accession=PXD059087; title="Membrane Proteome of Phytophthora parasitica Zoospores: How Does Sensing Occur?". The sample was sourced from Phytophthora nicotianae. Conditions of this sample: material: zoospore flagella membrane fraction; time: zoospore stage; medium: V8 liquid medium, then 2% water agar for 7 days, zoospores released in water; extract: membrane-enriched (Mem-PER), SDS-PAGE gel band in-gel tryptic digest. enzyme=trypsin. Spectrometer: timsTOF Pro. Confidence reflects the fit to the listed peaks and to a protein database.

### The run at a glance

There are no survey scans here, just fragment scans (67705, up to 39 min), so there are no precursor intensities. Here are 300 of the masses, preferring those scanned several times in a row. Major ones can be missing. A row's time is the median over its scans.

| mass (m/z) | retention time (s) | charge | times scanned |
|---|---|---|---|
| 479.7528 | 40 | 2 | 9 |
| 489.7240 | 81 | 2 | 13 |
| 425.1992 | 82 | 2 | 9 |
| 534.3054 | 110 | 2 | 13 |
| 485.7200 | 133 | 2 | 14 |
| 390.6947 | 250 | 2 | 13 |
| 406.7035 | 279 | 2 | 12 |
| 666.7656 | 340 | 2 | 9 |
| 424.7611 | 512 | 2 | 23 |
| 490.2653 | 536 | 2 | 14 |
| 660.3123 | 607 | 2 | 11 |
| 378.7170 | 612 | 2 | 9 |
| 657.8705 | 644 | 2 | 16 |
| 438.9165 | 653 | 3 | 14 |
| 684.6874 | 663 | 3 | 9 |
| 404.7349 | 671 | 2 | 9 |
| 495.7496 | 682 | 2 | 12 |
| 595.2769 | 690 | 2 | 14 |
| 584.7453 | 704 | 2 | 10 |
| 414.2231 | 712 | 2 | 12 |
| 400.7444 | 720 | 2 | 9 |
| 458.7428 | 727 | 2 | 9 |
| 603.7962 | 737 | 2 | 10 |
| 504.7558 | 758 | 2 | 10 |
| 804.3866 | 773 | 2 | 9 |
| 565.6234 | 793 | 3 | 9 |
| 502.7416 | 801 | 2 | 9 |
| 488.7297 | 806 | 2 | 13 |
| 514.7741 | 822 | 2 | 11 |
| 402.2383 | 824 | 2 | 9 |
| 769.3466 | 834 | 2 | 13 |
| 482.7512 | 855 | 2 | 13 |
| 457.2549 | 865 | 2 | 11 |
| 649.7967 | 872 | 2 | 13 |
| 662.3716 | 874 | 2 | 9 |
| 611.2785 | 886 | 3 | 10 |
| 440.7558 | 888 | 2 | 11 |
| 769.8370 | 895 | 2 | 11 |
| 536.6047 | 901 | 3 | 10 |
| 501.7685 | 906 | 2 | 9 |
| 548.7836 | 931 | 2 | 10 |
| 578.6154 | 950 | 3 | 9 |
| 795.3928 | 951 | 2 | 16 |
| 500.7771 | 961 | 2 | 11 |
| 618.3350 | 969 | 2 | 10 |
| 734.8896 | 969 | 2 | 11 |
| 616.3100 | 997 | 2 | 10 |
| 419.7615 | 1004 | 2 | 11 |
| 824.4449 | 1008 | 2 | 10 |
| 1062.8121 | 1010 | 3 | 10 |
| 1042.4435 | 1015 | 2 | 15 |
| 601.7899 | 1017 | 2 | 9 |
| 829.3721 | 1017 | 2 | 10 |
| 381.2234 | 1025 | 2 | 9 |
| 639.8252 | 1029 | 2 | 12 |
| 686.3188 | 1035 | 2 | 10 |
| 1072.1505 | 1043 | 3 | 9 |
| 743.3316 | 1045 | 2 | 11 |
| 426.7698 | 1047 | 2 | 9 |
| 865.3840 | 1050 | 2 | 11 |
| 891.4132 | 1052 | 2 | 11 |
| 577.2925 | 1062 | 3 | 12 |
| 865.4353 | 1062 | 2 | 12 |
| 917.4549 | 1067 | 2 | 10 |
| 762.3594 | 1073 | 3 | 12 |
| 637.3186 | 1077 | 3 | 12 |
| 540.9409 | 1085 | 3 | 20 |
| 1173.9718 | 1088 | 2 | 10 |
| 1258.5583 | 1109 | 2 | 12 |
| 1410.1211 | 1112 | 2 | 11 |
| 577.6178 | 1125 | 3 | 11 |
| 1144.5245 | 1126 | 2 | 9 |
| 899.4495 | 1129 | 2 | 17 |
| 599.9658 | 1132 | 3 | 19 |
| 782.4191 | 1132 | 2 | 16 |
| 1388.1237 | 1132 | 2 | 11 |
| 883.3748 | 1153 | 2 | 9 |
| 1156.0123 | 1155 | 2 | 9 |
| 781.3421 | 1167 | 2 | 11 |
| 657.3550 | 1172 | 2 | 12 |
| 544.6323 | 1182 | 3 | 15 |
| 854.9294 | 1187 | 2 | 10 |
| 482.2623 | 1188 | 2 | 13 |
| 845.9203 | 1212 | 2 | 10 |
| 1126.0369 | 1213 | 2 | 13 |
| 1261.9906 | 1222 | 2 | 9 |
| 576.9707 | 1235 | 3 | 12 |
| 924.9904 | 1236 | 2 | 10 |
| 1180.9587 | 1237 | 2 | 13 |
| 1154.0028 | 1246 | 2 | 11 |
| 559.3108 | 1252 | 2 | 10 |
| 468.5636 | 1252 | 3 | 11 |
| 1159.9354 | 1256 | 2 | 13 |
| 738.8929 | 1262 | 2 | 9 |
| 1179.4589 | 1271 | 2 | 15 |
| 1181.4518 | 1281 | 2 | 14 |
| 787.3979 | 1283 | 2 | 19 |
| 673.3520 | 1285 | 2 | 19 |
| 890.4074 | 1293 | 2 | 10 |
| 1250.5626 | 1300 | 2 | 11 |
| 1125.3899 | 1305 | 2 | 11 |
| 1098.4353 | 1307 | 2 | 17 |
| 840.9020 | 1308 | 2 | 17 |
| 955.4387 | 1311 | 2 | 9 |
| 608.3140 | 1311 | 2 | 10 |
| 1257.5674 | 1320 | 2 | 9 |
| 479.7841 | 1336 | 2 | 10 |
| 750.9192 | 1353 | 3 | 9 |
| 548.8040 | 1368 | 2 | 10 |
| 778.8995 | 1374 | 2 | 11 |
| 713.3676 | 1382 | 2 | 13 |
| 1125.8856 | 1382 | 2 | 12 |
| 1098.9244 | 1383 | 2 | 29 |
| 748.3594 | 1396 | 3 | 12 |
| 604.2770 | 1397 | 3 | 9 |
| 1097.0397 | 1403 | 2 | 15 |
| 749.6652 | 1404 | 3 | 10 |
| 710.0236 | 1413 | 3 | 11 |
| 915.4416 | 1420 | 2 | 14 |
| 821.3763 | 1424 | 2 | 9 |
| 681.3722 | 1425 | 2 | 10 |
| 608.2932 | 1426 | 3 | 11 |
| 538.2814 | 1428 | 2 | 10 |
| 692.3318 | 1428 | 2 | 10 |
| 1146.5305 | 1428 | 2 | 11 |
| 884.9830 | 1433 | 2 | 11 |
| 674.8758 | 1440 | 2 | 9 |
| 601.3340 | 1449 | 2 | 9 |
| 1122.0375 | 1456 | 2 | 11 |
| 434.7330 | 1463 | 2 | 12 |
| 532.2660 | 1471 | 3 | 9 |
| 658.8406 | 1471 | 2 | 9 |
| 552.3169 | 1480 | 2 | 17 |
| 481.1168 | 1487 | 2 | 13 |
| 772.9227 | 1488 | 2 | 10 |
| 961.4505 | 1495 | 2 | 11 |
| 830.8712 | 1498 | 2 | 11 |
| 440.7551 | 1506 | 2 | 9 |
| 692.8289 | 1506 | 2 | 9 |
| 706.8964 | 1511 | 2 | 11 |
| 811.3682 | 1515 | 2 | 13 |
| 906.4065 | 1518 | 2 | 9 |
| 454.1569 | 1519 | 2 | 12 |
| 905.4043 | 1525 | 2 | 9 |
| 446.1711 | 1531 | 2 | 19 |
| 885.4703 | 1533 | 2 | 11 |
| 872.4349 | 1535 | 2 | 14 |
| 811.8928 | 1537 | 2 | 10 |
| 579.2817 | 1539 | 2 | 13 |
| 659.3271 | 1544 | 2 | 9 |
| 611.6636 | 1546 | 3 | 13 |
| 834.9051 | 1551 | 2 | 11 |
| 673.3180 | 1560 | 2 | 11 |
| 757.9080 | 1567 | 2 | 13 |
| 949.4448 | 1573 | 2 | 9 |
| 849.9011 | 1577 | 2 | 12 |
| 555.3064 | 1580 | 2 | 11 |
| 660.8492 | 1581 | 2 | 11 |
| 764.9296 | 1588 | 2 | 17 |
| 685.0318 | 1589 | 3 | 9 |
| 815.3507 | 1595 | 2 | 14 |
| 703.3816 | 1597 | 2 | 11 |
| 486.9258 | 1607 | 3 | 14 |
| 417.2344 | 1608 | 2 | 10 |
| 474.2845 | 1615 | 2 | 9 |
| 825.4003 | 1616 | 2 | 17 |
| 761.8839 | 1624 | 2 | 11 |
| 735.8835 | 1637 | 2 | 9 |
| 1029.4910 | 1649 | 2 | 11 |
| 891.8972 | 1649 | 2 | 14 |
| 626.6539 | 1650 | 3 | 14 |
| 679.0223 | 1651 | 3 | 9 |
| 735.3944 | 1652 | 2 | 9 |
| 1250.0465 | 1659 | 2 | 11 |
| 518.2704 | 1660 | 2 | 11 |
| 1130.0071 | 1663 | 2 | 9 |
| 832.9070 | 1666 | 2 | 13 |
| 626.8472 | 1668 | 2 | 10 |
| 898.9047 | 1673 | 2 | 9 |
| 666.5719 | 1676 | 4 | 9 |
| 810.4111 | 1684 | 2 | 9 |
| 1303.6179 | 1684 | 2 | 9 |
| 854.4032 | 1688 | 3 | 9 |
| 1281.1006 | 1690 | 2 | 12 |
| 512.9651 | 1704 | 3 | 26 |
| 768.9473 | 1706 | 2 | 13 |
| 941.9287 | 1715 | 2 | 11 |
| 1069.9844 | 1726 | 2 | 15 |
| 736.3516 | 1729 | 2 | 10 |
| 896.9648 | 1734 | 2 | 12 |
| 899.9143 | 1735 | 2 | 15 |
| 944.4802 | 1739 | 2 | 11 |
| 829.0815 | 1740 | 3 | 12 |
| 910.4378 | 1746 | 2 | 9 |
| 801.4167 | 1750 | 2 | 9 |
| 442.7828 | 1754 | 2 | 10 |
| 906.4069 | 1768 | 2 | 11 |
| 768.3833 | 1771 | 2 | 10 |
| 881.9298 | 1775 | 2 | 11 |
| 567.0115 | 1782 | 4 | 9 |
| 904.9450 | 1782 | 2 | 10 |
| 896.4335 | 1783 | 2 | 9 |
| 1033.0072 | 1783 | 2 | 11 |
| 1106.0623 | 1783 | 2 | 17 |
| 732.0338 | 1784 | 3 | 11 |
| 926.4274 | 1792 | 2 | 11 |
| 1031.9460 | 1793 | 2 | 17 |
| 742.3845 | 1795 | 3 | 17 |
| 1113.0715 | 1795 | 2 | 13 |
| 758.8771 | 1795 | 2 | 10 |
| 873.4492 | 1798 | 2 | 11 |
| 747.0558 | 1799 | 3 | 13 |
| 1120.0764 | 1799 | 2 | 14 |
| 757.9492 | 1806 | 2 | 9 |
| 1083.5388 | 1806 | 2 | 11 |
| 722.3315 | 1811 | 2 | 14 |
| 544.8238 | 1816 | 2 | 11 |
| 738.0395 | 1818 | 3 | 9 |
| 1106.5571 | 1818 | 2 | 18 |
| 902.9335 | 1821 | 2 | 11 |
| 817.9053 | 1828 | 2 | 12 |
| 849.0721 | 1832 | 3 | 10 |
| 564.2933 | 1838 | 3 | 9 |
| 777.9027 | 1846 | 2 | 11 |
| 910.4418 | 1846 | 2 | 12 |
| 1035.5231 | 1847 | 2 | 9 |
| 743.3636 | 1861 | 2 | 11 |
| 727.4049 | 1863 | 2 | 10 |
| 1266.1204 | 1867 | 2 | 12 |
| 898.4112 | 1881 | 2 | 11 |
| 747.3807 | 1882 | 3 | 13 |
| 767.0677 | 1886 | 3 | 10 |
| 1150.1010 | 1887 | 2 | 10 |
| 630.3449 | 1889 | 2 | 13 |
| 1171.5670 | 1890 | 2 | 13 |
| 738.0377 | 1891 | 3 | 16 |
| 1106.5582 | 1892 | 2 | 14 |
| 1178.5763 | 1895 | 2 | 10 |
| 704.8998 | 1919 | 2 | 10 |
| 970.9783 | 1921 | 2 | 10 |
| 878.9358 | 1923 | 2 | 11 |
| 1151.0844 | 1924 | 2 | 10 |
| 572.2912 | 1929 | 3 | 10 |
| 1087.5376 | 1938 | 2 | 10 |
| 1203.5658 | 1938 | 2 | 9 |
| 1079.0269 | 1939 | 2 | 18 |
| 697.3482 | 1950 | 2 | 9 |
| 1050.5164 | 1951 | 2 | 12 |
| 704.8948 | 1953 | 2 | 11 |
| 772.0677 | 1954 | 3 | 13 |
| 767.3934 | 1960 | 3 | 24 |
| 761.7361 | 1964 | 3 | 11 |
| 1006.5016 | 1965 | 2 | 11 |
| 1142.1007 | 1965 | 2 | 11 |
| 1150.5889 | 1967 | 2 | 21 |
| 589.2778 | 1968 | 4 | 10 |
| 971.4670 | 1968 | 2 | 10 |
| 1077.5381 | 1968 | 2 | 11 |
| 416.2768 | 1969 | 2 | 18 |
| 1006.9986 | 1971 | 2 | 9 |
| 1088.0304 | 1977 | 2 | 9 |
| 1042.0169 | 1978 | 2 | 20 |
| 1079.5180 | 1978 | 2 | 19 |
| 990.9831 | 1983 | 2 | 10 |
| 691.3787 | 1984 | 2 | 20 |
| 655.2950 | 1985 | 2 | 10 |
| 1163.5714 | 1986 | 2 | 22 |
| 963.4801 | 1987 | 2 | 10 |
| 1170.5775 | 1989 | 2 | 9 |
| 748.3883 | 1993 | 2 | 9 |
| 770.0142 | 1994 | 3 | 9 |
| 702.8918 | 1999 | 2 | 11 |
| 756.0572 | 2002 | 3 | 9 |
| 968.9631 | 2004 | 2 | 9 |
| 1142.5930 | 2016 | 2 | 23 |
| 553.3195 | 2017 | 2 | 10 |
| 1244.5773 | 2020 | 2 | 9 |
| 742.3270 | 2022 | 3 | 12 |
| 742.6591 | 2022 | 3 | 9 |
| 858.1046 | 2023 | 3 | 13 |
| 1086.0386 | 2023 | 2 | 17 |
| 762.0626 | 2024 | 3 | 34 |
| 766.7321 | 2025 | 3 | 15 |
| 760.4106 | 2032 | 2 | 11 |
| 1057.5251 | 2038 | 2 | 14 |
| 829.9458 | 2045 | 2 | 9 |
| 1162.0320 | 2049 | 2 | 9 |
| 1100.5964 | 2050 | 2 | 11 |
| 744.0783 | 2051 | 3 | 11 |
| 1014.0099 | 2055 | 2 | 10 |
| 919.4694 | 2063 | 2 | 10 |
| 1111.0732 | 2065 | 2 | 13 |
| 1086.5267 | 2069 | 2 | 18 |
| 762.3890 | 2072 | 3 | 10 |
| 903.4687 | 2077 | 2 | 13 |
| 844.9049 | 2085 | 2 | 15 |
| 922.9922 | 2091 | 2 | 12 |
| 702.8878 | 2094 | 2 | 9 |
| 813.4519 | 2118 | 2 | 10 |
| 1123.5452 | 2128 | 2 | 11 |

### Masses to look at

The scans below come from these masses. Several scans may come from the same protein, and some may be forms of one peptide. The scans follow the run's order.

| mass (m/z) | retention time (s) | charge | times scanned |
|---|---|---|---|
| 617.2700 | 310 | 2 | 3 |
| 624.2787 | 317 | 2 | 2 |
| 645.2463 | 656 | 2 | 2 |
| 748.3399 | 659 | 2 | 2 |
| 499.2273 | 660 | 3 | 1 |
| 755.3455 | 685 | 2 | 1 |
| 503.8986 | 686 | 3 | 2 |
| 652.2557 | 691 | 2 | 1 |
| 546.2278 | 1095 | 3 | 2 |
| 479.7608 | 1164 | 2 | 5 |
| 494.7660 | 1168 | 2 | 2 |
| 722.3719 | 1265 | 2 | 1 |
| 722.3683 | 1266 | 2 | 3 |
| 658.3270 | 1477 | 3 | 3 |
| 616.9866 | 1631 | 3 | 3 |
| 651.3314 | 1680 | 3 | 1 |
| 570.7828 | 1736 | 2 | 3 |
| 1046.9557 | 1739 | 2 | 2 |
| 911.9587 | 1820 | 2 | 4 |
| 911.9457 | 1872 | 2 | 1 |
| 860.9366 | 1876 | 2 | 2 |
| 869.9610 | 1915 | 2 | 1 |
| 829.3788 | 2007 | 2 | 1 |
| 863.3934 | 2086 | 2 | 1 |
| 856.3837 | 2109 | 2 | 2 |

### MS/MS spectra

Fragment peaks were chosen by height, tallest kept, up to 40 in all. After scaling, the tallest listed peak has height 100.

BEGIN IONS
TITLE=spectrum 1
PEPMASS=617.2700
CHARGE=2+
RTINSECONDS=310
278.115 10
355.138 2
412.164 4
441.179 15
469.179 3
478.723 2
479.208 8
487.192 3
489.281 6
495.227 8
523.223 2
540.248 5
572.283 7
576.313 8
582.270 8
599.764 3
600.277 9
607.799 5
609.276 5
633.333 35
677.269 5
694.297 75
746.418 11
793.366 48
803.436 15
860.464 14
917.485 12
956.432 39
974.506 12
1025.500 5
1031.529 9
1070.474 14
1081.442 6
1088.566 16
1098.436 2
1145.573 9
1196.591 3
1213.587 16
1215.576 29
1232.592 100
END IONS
Candidates:
1) YNYVSQC[Carbamidomethyl]SGR (prob. 99%)
From: EGF-like domain-containing protein (L915_06198, W2H422)
Explained peaks: 278.12 (b2), 441.18 (b3), 478.72 (y8(2+)), 479.21 (y4), 523.22 (b4-17), 540.25 (b4), 609.28 (b5-18), 677.27 (y6-17), 694.30 (y6), 793.37 (y7), 956.43 (y8), 1070.47 (y9)

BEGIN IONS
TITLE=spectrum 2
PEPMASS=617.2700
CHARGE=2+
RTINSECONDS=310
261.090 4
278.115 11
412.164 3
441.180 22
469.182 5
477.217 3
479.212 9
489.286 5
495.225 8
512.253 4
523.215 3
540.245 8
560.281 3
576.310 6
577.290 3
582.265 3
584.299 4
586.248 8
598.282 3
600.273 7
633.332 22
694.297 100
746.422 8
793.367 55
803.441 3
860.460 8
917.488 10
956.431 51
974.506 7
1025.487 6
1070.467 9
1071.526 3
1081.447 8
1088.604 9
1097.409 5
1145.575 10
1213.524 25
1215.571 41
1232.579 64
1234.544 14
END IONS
The same precursor as scan 1 and at about the same time. The peaks in common include scan 1's b2, b3, b4, y6, y7, y8 and y9.
Candidates:
1) YNYVSQC[Carbamidomethyl]SGR (prob. 99%)
From: EGF-like domain-containing protein (L915_06198, W2H422)
Explained peaks: 261.09 (b2-17), 278.12 (b2), 441.18 (b3), 512.25 (a4), 540.25 (b4), 694.30 (y6), 793.37 (y7), 956.43 (y8), 1070.47 (y9)

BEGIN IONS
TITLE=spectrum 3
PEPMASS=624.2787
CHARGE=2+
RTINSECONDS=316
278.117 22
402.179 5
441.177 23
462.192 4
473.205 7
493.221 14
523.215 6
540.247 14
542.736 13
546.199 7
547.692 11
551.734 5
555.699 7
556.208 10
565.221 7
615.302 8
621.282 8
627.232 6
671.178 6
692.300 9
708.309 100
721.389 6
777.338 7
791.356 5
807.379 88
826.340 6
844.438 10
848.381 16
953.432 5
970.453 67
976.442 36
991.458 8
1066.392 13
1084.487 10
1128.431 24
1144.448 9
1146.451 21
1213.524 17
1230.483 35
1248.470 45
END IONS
Compared with scan 1, the neutral mass is about 14.02 Da heavier. Recurring here: scan 1's b2, b3 and b4. Shifted by that mass: that scan's y4 to 493.22, y6 to 708.31, y7 to 807.38, y8 to 970.45, y9 to 1084.49.
Candidates:
1) YNYVSQC[Carbamidomethyl]SGR[Methyl] (prob. 85%)
2) anything else (prob. 15%)
From: EGF-like domain-containing protein (L915_06198, W2H422)
Explained peaks: 278.12 (b2), 441.18 (b3), 493.22 (y4), 523.22 (b4-17), 540.25 (b4), 542.74 (y9(2+)), 621.28 (y5), 708.31 (y6), 807.38 (y7), 953.43 (y8-17), 970.45 (y8), 1084.49 (y9)

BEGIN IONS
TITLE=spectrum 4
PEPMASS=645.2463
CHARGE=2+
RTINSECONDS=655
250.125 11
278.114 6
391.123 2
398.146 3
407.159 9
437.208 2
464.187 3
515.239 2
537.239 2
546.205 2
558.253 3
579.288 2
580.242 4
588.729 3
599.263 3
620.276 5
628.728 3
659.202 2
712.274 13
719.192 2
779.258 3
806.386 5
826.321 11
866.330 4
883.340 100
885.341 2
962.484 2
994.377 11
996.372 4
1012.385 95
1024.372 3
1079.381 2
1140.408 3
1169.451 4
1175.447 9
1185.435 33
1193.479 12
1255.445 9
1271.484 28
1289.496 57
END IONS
Candidates:
1) NYEGNDC[Carbamidomethyl]FDR (prob. 99%)
From: EGF-like domain-containing protein (L915_06198, W2H422)
Explained peaks: 278.11 (b2), 407.16 (b3), 712.27 (y5), 826.32 (y6), 883.34 (y7), 994.38 (y8-18), 1012.39 (y8), 1175.45 (y9), 1289.50 (parent)

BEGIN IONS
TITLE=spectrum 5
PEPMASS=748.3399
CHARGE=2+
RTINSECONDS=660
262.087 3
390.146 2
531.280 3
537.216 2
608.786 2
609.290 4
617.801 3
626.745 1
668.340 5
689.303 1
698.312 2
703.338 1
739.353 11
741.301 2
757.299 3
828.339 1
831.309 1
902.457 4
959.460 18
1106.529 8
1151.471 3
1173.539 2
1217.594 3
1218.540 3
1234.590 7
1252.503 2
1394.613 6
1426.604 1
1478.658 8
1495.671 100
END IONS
Candidates:
1) TC[Carbamidomethyl]QFGYAHADTPK (prob. 99%)
From: EGF-like domain-containing protein (L915_06198, W2H422)
Explained peaks: 262.09 (b2), 390.15 (b3), 531.28 (y5), 537.22 (b4), 608.79 (y11-18(2+)), 609.29 (y11-17(2+)), 617.80 (y11(2+)), 668.34 (y6), 689.30 (y12-17(2+)), 757.30 (b6), 828.34 (b7), 959.46 (y9), 1106.53 (y10), 1151.47 (b10), 1234.59 (y11), 1252.50 (b11), 1394.61 (y12), 1495.67 (parent)

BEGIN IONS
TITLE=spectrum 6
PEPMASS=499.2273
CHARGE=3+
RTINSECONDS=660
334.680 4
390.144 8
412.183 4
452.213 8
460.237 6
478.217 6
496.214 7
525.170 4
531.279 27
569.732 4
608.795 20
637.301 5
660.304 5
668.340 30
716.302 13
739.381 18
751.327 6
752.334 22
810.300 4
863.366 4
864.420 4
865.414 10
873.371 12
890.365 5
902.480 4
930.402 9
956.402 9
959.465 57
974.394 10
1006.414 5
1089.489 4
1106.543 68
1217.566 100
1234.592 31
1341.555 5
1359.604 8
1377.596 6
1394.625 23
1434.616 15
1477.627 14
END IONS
The same neutral mass as scan 5, at another charge and at about the same time. Recurring here: that scan's b3, y5, y6, y9, y10, y11 and y12.
Candidates:
1) TC[Carbamidomethyl]QFGYAHADTPK (prob. 99%)
From: EGF-like domain-containing protein (L915_06198, W2H422)
Explained peaks: 334.68 (y6(2+)), 390.14 (b3), 460.24 (y4), 531.28 (y5), 608.80 (y11-18(2+)), 668.34 (y6), 739.38 (y7), 959.47 (y9), 1089.49 (y10-17), 1106.54 (y10), 1217.57 (y11-17), 1234.59 (y11), 1377.60 (y12-17), 1394.63 (y12)

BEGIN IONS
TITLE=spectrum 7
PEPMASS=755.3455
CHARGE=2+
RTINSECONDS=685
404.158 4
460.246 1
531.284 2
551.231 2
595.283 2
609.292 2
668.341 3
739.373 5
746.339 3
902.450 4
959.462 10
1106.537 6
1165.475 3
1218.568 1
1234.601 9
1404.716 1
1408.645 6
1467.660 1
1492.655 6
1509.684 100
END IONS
Compared with scan 5, this peptide measures about 14.01 Da heavier. Recurring here: scan 5's y5, y6, y9, y10 and y11. Shifted by that mass: that scan's b3 to 404.16, b4 to 551.23, b10 to 1165.48, y12 to 1408.65.
Candidates:
1) TC[Propionamide]QFGYAHADTPK (prob. 90%)
From: EGF-like domain-containing protein (L915_06198, W2H422)
Explained peaks: 404.16 (b3), 460.25 (y4), 531.28 (y5), 551.23 (b4), 609.29 (y11-17(2+)), 668.34 (y6), 739.37 (y7), 746.34 (parent-18(2+)), 902.45 (y8), 959.46 (y9), 1106.54 (y10), 1165.48 (b10), 1234.60 (y11), 1408.65 (y12), 1509.68 (parent)

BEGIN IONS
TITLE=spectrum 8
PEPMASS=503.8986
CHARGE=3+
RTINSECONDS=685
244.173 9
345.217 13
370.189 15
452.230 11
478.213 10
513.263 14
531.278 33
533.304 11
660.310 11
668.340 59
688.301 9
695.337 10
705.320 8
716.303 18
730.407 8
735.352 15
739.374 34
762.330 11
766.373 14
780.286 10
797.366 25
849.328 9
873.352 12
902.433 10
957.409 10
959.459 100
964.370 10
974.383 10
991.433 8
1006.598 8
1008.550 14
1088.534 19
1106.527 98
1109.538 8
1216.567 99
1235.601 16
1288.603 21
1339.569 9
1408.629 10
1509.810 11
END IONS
The same neutral mass as scan 7, in a different charge state and at about the same time. Recurring here: scan 7's y5, y6, y7, y8, y9, y10 and y12.
Candidates:
1) TC[Propionamide]QFGYAHADTPK (prob. 70%)
2) anything else (prob. 30%)
From: EGF-like domain-containing protein (L915_06198, W2H422), if the peptide is right
Explained peaks: 345.22 (y3), 370.19 (y7(2+)), 513.26 (y5-18), 531.28 (y5), 668.34 (y6), 739.37 (y7), 902.43 (y8), 959.46 (y9), 1088.53 (y10-18), 1106.53 (y10), 1216.57 (y11-18), 1408.63 (y12)

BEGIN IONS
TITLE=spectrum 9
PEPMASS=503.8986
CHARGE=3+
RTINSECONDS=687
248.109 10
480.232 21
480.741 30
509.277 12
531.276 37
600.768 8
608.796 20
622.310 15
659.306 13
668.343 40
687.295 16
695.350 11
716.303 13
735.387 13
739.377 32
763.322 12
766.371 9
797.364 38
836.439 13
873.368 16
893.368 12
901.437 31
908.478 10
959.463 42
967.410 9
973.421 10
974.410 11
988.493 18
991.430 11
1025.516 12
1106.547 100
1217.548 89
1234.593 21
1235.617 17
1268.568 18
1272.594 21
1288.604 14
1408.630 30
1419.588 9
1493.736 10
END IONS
The same neutral mass as scan 7, at another charge and at about the same time. Recurring here: scan 7's y5, y6, y7, y9, y10, y11 and y12.
Candidates:
1) TC[Propionamide]QFGYAHADTPK (prob. 85%)
2) anything else (prob. 15%)
From: EGF-like domain-containing protein (L915_06198, W2H422)
Explained peaks: 248.11 (a2), 480.23 (y9(2+)), 531.28 (y5), 608.80 (y11-18(2+)), 668.34 (y6), 739.38 (y7), 959.46 (y9), 1106.55 (y10), 1217.55 (y11-17), 1234.59 (y11), 1408.63 (y12)

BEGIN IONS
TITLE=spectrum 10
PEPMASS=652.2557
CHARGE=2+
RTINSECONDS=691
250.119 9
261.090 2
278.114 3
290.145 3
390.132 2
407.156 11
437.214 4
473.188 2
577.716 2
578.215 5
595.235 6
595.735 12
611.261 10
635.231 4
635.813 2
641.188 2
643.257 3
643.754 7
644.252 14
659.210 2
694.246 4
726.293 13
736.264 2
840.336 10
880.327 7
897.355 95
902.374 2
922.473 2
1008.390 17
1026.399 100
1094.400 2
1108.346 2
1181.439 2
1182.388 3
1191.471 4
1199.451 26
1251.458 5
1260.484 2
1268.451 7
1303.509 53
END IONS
Compared with scan 4, the neutral mass is about 14.02 Da heavier. Shared peaks include that scan's b2 and b3. Moved by the same mass: that scan's y5 to 726.29, y6 to 840.34, y7 to 897.36, y8 to 1026.40.
Candidates:
1) NYEGNDC[Propionamide]FDR (prob. 90%)
From: EGF-like domain-containing protein (L915_06198, W2H422)
Explained peaks: 250.12 (a2), 261.09 (b2-17), 278.11 (b2), 290.15 (y2), 390.13 (b3-17), 407.16 (b3), 437.21 (y3), 578.22 (b5), 595.24 (y9(2+)), 611.26 (y4), 643.26 (parent-18(2+)), 726.29 (y5), 840.34 (y6), 880.33 (y7-17), 897.36 (y7), 1008.39 (y8-18), 1026.40 (y8), 1303.51 (parent)

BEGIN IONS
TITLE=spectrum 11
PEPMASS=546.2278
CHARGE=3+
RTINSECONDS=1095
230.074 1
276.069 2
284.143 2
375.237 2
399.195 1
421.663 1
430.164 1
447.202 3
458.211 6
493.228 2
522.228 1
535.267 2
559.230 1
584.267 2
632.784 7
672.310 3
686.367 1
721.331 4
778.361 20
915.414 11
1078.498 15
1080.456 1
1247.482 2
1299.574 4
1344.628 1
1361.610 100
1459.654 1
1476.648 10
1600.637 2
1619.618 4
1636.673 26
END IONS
Candidates:
1) C[Carbamidomethyl]DPWYHGADC[Carbamidomethyl]SLR (prob. 99%)
From: EGF-like domain-containing protein (L915_06198, W2H422)
Explained peaks: 276.07 (b2), 284.14 (PW internal), 375.24 (y3), 430.16 (b6(2+)), 447.20 (PWY internal), 458.21 (y8(2+)), 535.27 (y4), 584.27 (PWYH internal), 632.78 (y10(2+)), 672.31 (y11-18(2+)), 721.33 (y6), 778.36 (y7), 915.41 (y8), 1361.61 (y11), 1476.65 (y12), 1636.67 (parent)

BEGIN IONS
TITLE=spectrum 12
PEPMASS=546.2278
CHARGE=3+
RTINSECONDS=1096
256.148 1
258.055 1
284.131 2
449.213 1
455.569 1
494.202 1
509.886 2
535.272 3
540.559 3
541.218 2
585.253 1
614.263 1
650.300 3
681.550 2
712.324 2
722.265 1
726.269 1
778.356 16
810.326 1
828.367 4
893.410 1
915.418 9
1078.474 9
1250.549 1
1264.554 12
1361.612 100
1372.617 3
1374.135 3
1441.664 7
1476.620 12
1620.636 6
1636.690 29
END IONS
The same precursor as scan 11 and at about the same time. Recurring here: that scan's y4, y7, y8, y11 and y12.
Candidates:
1) C[Carbamidomethyl]DPWYHGADC[Carbamidomethyl]SLR (prob. 99%)
From: EGF-like domain-containing protein (L915_06198, W2H422)
Explained peaks: 258.06 (b2-18), 449.21 (y8-18(2+)), 494.20 (b8(2+)), 535.27 (y4), 540.56 (parent-17(3+)), 650.30 (y5), 712.32 (PWYHGA internal), 722.27 (b5), 778.36 (y7), 915.42 (y8), 1078.47 (y9), 1264.55 (y10), 1361.61 (y11), 1476.62 (y12)

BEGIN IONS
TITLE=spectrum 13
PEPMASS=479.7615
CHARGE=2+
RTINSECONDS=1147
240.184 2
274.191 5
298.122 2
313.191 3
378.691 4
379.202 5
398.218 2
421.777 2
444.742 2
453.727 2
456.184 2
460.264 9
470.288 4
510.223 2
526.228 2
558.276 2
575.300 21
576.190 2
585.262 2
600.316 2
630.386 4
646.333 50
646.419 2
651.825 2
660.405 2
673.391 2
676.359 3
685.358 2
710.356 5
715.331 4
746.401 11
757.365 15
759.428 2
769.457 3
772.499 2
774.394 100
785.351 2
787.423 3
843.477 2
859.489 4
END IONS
Candidates:
1) AIQADWVR (prob. 99%)
From: a variant or close relative of EGF-like domain-containing protein (L915_06198, W2H422)
Explained peaks: 274.19 (y2), 313.19 (b3), 378.69 (y6-18(2+)), 460.26 (y3), 558.28 (y4-17), 575.30 (y4), 646.33 (y5), 757.37 (y6-17), 774.39 (y6)

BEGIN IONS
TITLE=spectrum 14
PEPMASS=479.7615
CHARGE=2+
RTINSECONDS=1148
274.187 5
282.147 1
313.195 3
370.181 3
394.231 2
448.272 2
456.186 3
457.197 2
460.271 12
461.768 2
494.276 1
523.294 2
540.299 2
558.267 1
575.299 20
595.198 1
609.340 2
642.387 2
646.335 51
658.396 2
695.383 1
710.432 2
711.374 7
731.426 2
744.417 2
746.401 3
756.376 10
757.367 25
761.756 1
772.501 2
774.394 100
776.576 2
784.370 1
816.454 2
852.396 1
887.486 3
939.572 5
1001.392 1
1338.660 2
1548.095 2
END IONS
The same precursor as scan 13 and at about the same time. Shared peaks include scan 13's y2, y3, y4, y5 and y6.
Candidates:
1) AIQADWVR (prob. 99%)
From: a variant or close relative of EGF-like domain-containing protein (L915_06198, W2H422)
Explained peaks: 274.19 (y2), 460.27 (y3), 558.27 (y4-17), 575.30 (y4), 646.34 (y5), 756.38 (y6-18), 757.37 (y6-17), 774.39 (y6), 887.49 (y7)

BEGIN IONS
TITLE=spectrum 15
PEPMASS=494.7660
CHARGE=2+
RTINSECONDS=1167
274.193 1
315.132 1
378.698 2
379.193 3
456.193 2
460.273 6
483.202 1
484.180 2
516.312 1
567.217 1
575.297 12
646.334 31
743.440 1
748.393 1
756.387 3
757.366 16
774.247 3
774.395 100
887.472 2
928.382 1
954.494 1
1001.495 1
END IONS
Candidates:
1) TIQADWVR (prob. 99%)
From: EGF-like domain-containing protein (L915_06198, W2H422)
Explained peaks: 315.13 (QAD internal), 378.70 (y6-18(2+)), 460.27 (y3), 575.30 (y4), 646.33 (y5), 756.39 (y6-18), 757.37 (y6-17), 774.40 (y6), 887.47 (y7)

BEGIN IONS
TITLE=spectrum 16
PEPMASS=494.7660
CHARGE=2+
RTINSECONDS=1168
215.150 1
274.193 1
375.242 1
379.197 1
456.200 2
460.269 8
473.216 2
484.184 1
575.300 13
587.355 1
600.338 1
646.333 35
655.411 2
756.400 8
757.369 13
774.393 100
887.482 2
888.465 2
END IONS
The same precursor as scan 15 and at about the same time. Recurring here: scan 15's y3, y4, y5, y6 and y7.
Candidates:
1) TIQADWVR (prob. 99%)
From: EGF-like domain-containing protein (L915_06198, W2H422)
Explained peaks: 460.27 (y3), 575.30 (y4), 646.33 (y5), 757.37 (y6-17), 774.39 (y6), 887.48 (y7)

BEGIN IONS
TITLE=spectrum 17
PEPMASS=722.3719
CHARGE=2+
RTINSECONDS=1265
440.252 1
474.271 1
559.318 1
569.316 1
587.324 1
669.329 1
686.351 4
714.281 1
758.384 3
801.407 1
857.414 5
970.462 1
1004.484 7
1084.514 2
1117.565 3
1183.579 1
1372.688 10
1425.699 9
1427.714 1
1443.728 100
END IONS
Candidates:
1) APGTLFGNPDNVNK (prob. 99%)
From: EGF-like domain-containing protein (L915_06198, W2H422)
Explained peaks: 440.25 (b5), 474.27 (y4), 569.32 (b6-18), 587.32 (b6), 669.33 (y6-17), 686.35 (y6), 758.38 (b8), 857.41 (y8), 970.46 (b10), 1004.48 (y9), 1084.51 (b11), 1117.57 (y10), 1183.58 (b12), 1372.69 (y13), 1443.73 (parent)

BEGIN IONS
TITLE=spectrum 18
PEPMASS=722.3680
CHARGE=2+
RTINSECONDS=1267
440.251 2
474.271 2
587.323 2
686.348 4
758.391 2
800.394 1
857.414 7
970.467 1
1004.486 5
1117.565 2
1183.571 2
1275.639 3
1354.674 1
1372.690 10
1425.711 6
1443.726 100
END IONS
The same precursor as scan 17 and at about the same time. The peaks in common include that scan's b10, b12, y4, y6, y8, y9, y10 and y13.
Candidates:
1) APGTLFGNPDNVNK (prob. 99%)
From: EGF-like domain-containing protein (L915_06198, W2H422)
Explained peaks: 440.25 (b5), 474.27 (y4), 587.32 (b6), 686.35 (y6), 758.39 (b8), 800.39 (y7), 857.41 (y8), 970.47 (b10), 1004.49 (y9), 1117.57 (y10), 1183.57 (b12), 1275.64 (y12), 1354.67 (y13-18), 1372.69 (y13), 1443.73 (parent)

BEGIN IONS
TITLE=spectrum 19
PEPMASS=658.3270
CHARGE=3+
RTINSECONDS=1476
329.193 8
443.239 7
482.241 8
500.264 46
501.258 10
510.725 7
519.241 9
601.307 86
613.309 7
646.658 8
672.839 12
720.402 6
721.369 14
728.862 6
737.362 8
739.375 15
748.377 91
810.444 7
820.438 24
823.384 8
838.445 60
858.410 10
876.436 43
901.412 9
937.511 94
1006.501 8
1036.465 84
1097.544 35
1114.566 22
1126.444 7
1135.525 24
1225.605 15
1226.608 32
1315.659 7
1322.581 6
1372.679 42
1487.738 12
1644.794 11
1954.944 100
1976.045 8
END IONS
Candidates:
1) TAATHGLSVVC[Carbamidomethyl]QFTGNPGR (prob. 99%)
From: EGF-like domain-containing protein (L915_06198, W2H422)
Explained peaks: 329.19 (y3), 443.24 (y4), 482.24 (b5), 500.26 (y5), 601.31 (y6), 613.31 (b12(2+)), 721.37 (b8-18), 728.86 (b14-17(2+)), 737.36 (b14(2+)), 739.38 (b8), 748.38 (y7), 820.44 (b9-18), 838.45 (b9), 858.41 (y8-18), 876.44 (y8), 937.51 (b10), 1036.47 (y9), 1097.54 (b11), 1135.53 (y10), 1225.61 (b12), 1372.68 (b13), 1644.79 (b16)

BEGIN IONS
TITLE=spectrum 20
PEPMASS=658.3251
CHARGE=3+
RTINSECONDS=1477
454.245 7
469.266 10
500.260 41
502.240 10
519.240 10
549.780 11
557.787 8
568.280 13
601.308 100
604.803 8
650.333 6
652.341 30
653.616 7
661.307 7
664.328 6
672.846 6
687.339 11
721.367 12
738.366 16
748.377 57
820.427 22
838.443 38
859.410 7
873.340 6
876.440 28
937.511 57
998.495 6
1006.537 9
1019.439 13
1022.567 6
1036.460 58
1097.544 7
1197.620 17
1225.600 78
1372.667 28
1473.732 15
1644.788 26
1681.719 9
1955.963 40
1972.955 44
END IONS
Same precursor as scan 19 and at about the same time. The peaks in common include scan 19's b12, b13, b16, y5, y6, y7, y8 and y9.
Candidates:
1) TAATHGLSVVC[Carbamidomethyl]QFTGNPGR (prob. 90%)
From: EGF-like domain-containing protein (L915_06198, W2H422)
Explained peaks: 469.27 (b10(2+)), 500.26 (y5), 568.28 (y10(2+)), 601.31 (y6), 652.34 (b7), 661.31 (y12(2+)), 721.37 (b8-18), 748.38 (y7), 820.43 (b9-18), 838.44 (b9), 859.41 (y8-17), 876.44 (y8), 937.51 (b10), 1019.44 (y9-17), 1036.46 (y9), 1097.54 (b11), 1225.60 (b12), 1372.67 (b13), 1473.73 (b14), 1644.79 (b16)

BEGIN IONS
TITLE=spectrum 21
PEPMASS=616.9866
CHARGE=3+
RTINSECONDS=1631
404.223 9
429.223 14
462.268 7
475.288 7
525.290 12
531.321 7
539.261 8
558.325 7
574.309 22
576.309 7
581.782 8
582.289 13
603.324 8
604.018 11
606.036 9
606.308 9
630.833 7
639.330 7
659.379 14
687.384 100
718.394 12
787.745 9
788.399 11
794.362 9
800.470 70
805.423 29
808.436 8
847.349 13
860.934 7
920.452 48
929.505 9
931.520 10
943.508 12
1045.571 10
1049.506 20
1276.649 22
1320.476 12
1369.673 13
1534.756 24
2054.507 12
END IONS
Candidates:
1) KTTGWILEDSQQFPAK (prob. 99%)
From: EGF-like domain-containing protein (L915_06198, W2H422)
Explained peaks: 462.27 (y4), 574.31 (b5), 581.78 (y10(2+)), 687.38 (b6), 718.39 (y6), 788.40 (y7-17), 800.47 (b7), 805.42 (y7), 860.93 (y15(2+)), 920.45 (y8), 929.51 (b8), 1049.51 (y9), 1369.67 (b12-18), 1534.76 (b13)

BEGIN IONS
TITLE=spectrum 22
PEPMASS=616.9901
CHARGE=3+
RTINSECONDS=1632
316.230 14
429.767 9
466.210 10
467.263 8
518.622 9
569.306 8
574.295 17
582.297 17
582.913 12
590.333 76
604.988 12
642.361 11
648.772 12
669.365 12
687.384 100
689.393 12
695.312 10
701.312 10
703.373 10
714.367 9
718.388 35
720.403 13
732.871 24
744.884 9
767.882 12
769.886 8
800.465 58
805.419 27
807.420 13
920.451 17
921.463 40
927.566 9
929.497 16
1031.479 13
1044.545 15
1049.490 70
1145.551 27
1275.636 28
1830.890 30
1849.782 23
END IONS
The same precursor as scan 21 and at about the same time. The peaks in common include scan 21's b5, b6, b7, b8, y6, y7, y8 and y9.
Candidates:
1) KTTGWILEDSQQFPAK (prob. 99%)
From: EGF-like domain-containing protein (L915_06198, W2H422)
Explained peaks: 574.30 (b5), 590.33 (y5), 669.37 (b6-18), 687.38 (b6), 718.39 (y6), 767.88 (b13(2+)), 800.47 (b7), 805.42 (y7), 920.45 (y8), 929.50 (b8), 1031.48 (y9-18), 1044.55 (b9), 1049.49 (y9), 1145.55 (y10-17), 1275.64 (y11)

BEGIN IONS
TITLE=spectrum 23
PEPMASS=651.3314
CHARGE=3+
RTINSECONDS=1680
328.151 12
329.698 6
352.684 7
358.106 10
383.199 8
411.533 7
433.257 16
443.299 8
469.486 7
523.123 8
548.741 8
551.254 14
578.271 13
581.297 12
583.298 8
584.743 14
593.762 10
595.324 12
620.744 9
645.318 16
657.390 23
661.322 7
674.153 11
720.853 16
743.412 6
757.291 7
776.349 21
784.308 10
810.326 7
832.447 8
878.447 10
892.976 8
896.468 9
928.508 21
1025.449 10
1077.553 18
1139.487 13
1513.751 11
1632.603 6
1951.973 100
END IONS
Candidates:
1) TPEIASYDFN[Deamidated]GVVDPAKK (prob. 85%)
2) anything else (prob. 15%)
From: EGF-like domain-containing protein (L915_06198, W2H422)
Explained peaks: 328.15 (b3), 443.30 (y4), 581.30 (b6-18), 645.32 (parent-18(3+)), 657.39 (y6), 661.32 (PEIASY internal), 720.85 (y13(2+)), 928.51 (y9), 1139.49 (b10), 1951.97 (parent)

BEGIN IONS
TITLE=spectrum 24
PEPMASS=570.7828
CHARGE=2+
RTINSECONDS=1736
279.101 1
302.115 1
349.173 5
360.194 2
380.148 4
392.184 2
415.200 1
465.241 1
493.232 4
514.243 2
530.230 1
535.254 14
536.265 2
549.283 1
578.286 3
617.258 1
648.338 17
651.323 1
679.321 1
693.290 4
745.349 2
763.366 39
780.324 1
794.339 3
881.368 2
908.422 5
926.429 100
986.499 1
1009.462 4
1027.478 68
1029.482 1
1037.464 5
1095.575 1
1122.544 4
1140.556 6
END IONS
Candidates:
1) ITYDLWDSK (prob. 99%)
From: EGF-like domain-containing protein (L915_06198, W2H422)
Explained peaks: 279.10 (YD internal), 302.12 (WD internal), 349.17 (y3), 360.19 (b3-18), 380.15 (TYD internal), 392.18 (YDL internal), 415.20 (DLW internal), 493.23 (b4), 514.24 (y8(2+)), 530.23 (DLWD internal), 535.25 (y4), 648.34 (y5), 745.35 (y6-18), 763.37 (y6), 908.42 (y7-18), 926.43 (y7), 1009.46 (y8-18), 1027.48 (y8), 1140.56 (parent)

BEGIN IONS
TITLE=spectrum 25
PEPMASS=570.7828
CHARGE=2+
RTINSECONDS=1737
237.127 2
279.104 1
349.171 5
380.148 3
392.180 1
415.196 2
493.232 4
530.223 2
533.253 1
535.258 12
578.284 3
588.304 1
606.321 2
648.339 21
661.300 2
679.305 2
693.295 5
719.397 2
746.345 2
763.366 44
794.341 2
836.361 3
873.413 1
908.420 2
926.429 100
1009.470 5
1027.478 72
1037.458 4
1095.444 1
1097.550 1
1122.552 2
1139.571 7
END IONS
The same precursor as scan 24 and at about the same time. The peaks in common include that scan's b4, y3, y4, y5, y6, y7 and y8.
Candidates:
1) ITYDLWDSK (prob. 99%)
From: EGF-like domain-containing protein (L915_06198, W2H422)
Explained peaks: 349.17 (y3), 380.15 (TYD internal), 493.23 (b4), 535.26 (y4), 588.30 (b5-18), 606.32 (b5), 648.34 (y5), 746.35 (y6-17), 763.37 (y6), 908.42 (y7-18), 926.43 (y7), 1009.47 (y8-18), 1027.48 (y8)

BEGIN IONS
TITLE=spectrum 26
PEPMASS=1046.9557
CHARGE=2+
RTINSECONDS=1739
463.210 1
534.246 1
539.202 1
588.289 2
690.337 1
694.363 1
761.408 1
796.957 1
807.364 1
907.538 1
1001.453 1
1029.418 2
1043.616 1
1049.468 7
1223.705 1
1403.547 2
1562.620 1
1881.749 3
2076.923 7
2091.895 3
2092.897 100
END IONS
Candidates:
1) TLGTC[Carbamidomethyl]VC[Carbamidomethyl]FDGYEGVAC[Carbamidomethyl]QR (prob. 60%)
2) anything else (prob. 40%)
From: EGF-like domain-containing protein (L915_06198, W2H422), if the peptide is right
Explained peaks: 463.21 (y3), 534.25 (y4), 690.34 (y6), 1403.55 (b12), 2092.90 (parent)

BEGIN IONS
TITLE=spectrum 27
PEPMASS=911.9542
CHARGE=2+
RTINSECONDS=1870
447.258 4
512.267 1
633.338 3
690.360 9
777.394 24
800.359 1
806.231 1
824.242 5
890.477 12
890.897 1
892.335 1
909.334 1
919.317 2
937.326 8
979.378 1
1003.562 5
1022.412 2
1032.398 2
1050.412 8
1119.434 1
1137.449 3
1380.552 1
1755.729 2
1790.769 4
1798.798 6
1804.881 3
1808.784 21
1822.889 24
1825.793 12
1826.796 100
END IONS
Candidates:
1) TPEIASYDFNGVVDPAK (prob. 60%)
2) anything else (prob. 40%)
From: EGF-like domain-containing protein (L915_06198, W2H422), if the peptide is right
Explained peaks: 512.27 (b5), 1822.89 (parent)

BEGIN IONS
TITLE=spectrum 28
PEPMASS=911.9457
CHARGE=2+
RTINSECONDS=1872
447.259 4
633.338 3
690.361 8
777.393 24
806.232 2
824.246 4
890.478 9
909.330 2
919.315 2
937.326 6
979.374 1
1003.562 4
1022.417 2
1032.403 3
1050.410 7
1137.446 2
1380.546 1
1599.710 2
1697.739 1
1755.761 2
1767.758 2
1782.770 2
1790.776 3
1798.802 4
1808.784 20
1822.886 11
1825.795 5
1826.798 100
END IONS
Candidates:
1) TPEIASYDFNGVVDPAK (prob. 60%)
2) anything else (prob. 40%)
From: EGF-like domain-containing protein (L915_06198, W2H422), if the peptide is right
Explained peaks: 1822.89 (parent)

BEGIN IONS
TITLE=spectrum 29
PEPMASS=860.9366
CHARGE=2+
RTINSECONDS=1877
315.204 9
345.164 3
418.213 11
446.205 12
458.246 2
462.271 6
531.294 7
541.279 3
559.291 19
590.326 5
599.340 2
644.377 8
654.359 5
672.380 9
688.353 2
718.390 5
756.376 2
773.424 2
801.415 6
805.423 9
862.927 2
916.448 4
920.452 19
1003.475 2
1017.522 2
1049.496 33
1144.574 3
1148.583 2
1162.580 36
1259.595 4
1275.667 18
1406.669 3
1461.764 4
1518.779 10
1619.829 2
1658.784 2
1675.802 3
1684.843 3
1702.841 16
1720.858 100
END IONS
Compared with scan 21, the neutral mass is about 128.08 Da lighter. Shared peaks include that scan's y4, y6, y7, y8 and y9. Moved by the same mass: that scan's b6 to 559.29 (b5 here), b7 to 672.38 (b6 here), b8 to 801.42 (b7 here), b13 to 1406.67 (b12 here).
Candidates:
1) TTGWILEDSQQFPAK (prob. 99%)
From: EGF-like domain-containing protein (L915_06198, W2H422)
Explained peaks: 315.20 (y3), 418.21 (a4), 446.21 (b4), 462.27 (y4), 531.29 (a5), 541.28 (b5-18), 559.29 (b5), 590.33 (y5), 644.38 (a6), 654.36 (b6-18), 672.38 (b6), 718.39 (y6), 773.42 (a7), 801.42 (b7), 805.42 (y7), 916.45 (b8), 920.45 (y8), 1003.48 (b9), 1049.50 (y9), 1144.57 (y10-18), 1162.58 (y10), 1259.60 (b11), 1275.67 (y11), 1406.67 (b12), 1461.76 (y12), 1518.78 (y13), 1619.83 (y14), 1720.86 (parent)

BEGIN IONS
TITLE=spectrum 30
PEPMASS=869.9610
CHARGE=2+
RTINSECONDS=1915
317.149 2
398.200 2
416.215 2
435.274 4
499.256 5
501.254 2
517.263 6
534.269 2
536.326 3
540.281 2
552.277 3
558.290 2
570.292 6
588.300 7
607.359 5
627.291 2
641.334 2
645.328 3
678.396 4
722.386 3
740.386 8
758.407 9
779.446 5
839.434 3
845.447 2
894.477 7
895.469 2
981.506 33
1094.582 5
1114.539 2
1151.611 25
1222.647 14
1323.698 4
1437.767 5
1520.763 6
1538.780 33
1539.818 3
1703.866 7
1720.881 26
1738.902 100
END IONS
Candidates:
1) TVTNTAGLSDTAATLFR (prob. 99%)
From: EGF-like domain-containing protein (L915_06198, W2H422)
Explained peaks: 317.15 (TNT internal), 398.20 (b4-18), 416.22 (b4), 435.27 (y3), 499.26 (b5-18), 517.26 (b5), 536.33 (y4), 570.29 (b6-18), 588.30 (b6), 607.36 (y5), 645.33 (b7), 678.40 (y6), 758.41 (b8), 779.45 (y7), 845.45 (b9), 894.48 (y8), 981.51 (y9), 1094.58 (y10), 1114.54 (b12-18), 1151.61 (y11), 1222.65 (y12), 1323.70 (y13), 1520.76 (y15-18), 1538.78 (y15), 1738.90 (parent)

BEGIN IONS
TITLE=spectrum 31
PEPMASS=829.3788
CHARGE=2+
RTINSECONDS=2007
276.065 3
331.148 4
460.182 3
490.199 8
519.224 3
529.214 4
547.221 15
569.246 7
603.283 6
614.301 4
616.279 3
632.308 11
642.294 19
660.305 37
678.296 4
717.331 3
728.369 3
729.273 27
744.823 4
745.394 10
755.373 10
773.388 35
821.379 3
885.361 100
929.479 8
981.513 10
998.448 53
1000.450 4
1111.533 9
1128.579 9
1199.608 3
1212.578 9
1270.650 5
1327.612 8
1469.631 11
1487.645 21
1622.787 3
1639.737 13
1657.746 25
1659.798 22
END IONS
Candidates:
1) GIC[Carbamidomethyl]DTLIGVC[Carbamidomethyl]DC[Carbamidomethyl]FK (prob. 99%)
From: EGF-like domain-containing protein (L915_06198, W2H422)
Explained peaks: 276.07 (C[Carbamidomethyl]D internal), 331.15 (b3), 490.20 (IC[Carbamidomethyl]DT internal), 519.22 (a5), 529.21 (b5-18), 547.22 (b5), 569.25 (y4), 632.31 (a6), 642.29 (b6-18), 660.31 (b6), 729.27 (y5), 745.39 (a7), 755.37 (b7-18), 773.39 (b7), 885.36 (y7), 929.48 (b9), 998.45 (y8), 1111.53 (y9), 1212.58 (y10), 1327.61 (y11), 1469.63 (y12-18), 1487.65 (y12), 1657.75 (parent)
Likely co-fragmented peptide: ADMAAAFGSSPYMIVK (2+, m/z 829.91): 678.30 (b7), 981.51 (y9), 1128.58 (y10), 1270.65 (y12)

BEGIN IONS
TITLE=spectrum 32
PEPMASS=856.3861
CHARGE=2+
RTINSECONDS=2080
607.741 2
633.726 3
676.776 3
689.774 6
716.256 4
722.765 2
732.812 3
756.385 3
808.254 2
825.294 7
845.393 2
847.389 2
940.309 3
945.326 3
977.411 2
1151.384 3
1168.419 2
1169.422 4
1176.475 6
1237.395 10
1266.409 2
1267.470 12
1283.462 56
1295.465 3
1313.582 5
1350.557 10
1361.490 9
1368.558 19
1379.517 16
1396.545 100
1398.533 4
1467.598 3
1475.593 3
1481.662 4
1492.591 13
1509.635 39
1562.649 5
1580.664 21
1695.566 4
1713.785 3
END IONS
Candidates:
1) GYTNDNC[Carbamidomethyl]DTQNILAL (prob. 99%)
From: EGF-like domain-containing protein (L915_06198, W2H422)
Explained peaks: 808.25 (b7-17), 825.29 (b7), 847.39 (parent-18(2+)), 940.31 (b8), 1169.42 (b10), 1283.46 (b11), 1368.56 (a12), 1379.52 (b12-17), 1396.55 (b12), 1492.59 (b13-17), 1509.64 (b13), 1562.65 (b14-18), 1580.66 (b14)

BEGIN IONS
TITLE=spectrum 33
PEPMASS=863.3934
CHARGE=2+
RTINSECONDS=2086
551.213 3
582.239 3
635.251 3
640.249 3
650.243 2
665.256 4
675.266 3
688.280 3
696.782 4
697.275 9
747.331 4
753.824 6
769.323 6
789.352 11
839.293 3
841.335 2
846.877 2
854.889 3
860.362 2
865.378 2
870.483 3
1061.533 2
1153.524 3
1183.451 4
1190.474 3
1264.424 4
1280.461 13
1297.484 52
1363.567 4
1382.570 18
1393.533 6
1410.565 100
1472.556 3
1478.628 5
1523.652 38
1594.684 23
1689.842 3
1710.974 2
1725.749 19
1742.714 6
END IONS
Relative to scan 32, the neutral mass is about 14.01 Da heavier. Moved by the same mass: scan 32's b7 to 839.29, b10 to 1183.45, b11 to 1297.48, b12 to 1410.57, b13 to 1523.65.
Candidates:
1) GYTNDNC[Propionamide]DTQNILAL (prob. 90%)
From: EGF-like domain-containing protein (L915_06198, W2H422)
Explained peaks: 551.21 (b5), 665.26 (b6), 839.29 (b7), 854.89 (parent-17(2+)), 1061.53 (y9), 1183.45 (b10), 1280.46 (b11-17), 1297.48 (b11), 1382.57 (a12), 1393.53 (b12-17), 1410.57 (b12), 1523.65 (b13), 1594.68 (b14)

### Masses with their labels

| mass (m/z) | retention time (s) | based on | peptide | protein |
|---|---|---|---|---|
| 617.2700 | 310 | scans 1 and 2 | YNYVSQC[Carbamidomethyl]SGR | EGF-like domain-containing protein (W2H422) |
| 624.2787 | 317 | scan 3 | YNYVSQC[Carbamidomethyl]SGR[Methyl] | EGF-like domain-containing protein (W2H422) |
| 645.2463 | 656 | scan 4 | NYEGNDC[Carbamidomethyl]FDR | EGF-like domain-containing protein (W2H422) |
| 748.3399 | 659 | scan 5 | TC[Carbamidomethyl]QFGYAHADTPK | EGF-like domain-containing protein (W2H422) |
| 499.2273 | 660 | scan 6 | TC[Carbamidomethyl]QFGYAHADTPK | EGF-like domain-containing protein (W2H422) |
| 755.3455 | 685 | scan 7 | TC[Propionamide]QFGYAHADTPK | EGF-like domain-containing protein (W2H422) |
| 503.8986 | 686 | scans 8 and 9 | TC[Propionamide]QFGYAHADTPK | EGF-like domain-containing protein (W2H422) |
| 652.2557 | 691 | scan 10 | NYEGNDC[Propionamide]FDR | EGF-like domain-containing protein (W2H422) |
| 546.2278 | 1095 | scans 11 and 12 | C[Carbamidomethyl]DPWYHGADC[Carbamidomethyl]SLR | EGF-like domain-containing protein (W2H422) |
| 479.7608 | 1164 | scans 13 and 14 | AIQADWVR | a variant or close relative of EGF-like domain-containing protein (W2H422) |
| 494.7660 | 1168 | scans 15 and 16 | TIQADWVR | EGF-like domain-containing protein (W2H422) |
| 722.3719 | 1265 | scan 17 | APGTLFGNPDNVNK | EGF-like domain-containing protein (W2H422) |
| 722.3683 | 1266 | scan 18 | APGTLFGNPDNVNK | EGF-like domain-containing protein (W2H422) |
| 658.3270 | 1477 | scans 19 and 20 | TAATHGLSVVC[Carbamidomethyl]QFTGNPGR | EGF-like domain-containing protein (W2H422) |
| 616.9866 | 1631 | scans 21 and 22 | KTTGWILEDSQQFPAK | EGF-like domain-containing protein (W2H422) |
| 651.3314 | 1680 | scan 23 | TPEIASYDFN[Deamidated]GVVDPAKK | EGF-like domain-containing protein (W2H422) |
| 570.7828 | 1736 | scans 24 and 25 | ITYDLWDSK | EGF-like domain-containing protein (W2H422) |
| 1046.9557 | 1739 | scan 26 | TLGTC[Carbamidomethyl]VC[Carbamidomethyl]FDGYEGVAC[Carbamidomethyl]QR (uncertain) | EGF-like domain-containing protein (W2H422), if the peptide is right |
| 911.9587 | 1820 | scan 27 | TPEIASYDFNGVVDPAK (uncertain) | EGF-like domain-containing protein (W2H422), if the peptide is right |
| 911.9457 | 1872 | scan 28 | TPEIASYDFNGVVDPAK (uncertain) | EGF-like domain-containing protein (W2H422), if the peptide is right |
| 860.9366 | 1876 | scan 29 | TTGWILEDSQQFPAK | EGF-like domain-containing protein (W2H422) |
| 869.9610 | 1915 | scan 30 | TVTNTAGLSDTAATLFR | EGF-like domain-containing protein (W2H422) |
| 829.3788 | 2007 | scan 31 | GIC[Carbamidomethyl]DTLIGVC[Carbamidomethyl]DC[Carbamidomethyl]FK | EGF-like domain-containing protein (W2H422) |
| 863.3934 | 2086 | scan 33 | GYTNDNC[Propionamide]DTQNILAL | EGF-like domain-containing protein (W2H422) |
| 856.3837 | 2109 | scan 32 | GYTNDNC[Carbamidomethyl]DTQNILAL | EGF-like domain-containing protein (W2H422) |

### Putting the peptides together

- Scans 1, 2, 3, 4, 5, 6, 7, 9, 10, 11, 12, 13, 14, 15, 16, 17, 18, 19, 20, 21, 22, 23, 24, 25, 29, 30, 31, 32 and 33: 15 peptides of EGF-like domain-containing protein (L915_06198, W2H422) or of its close relatives. Scans 8, 26, 27 and 28 may belong here too.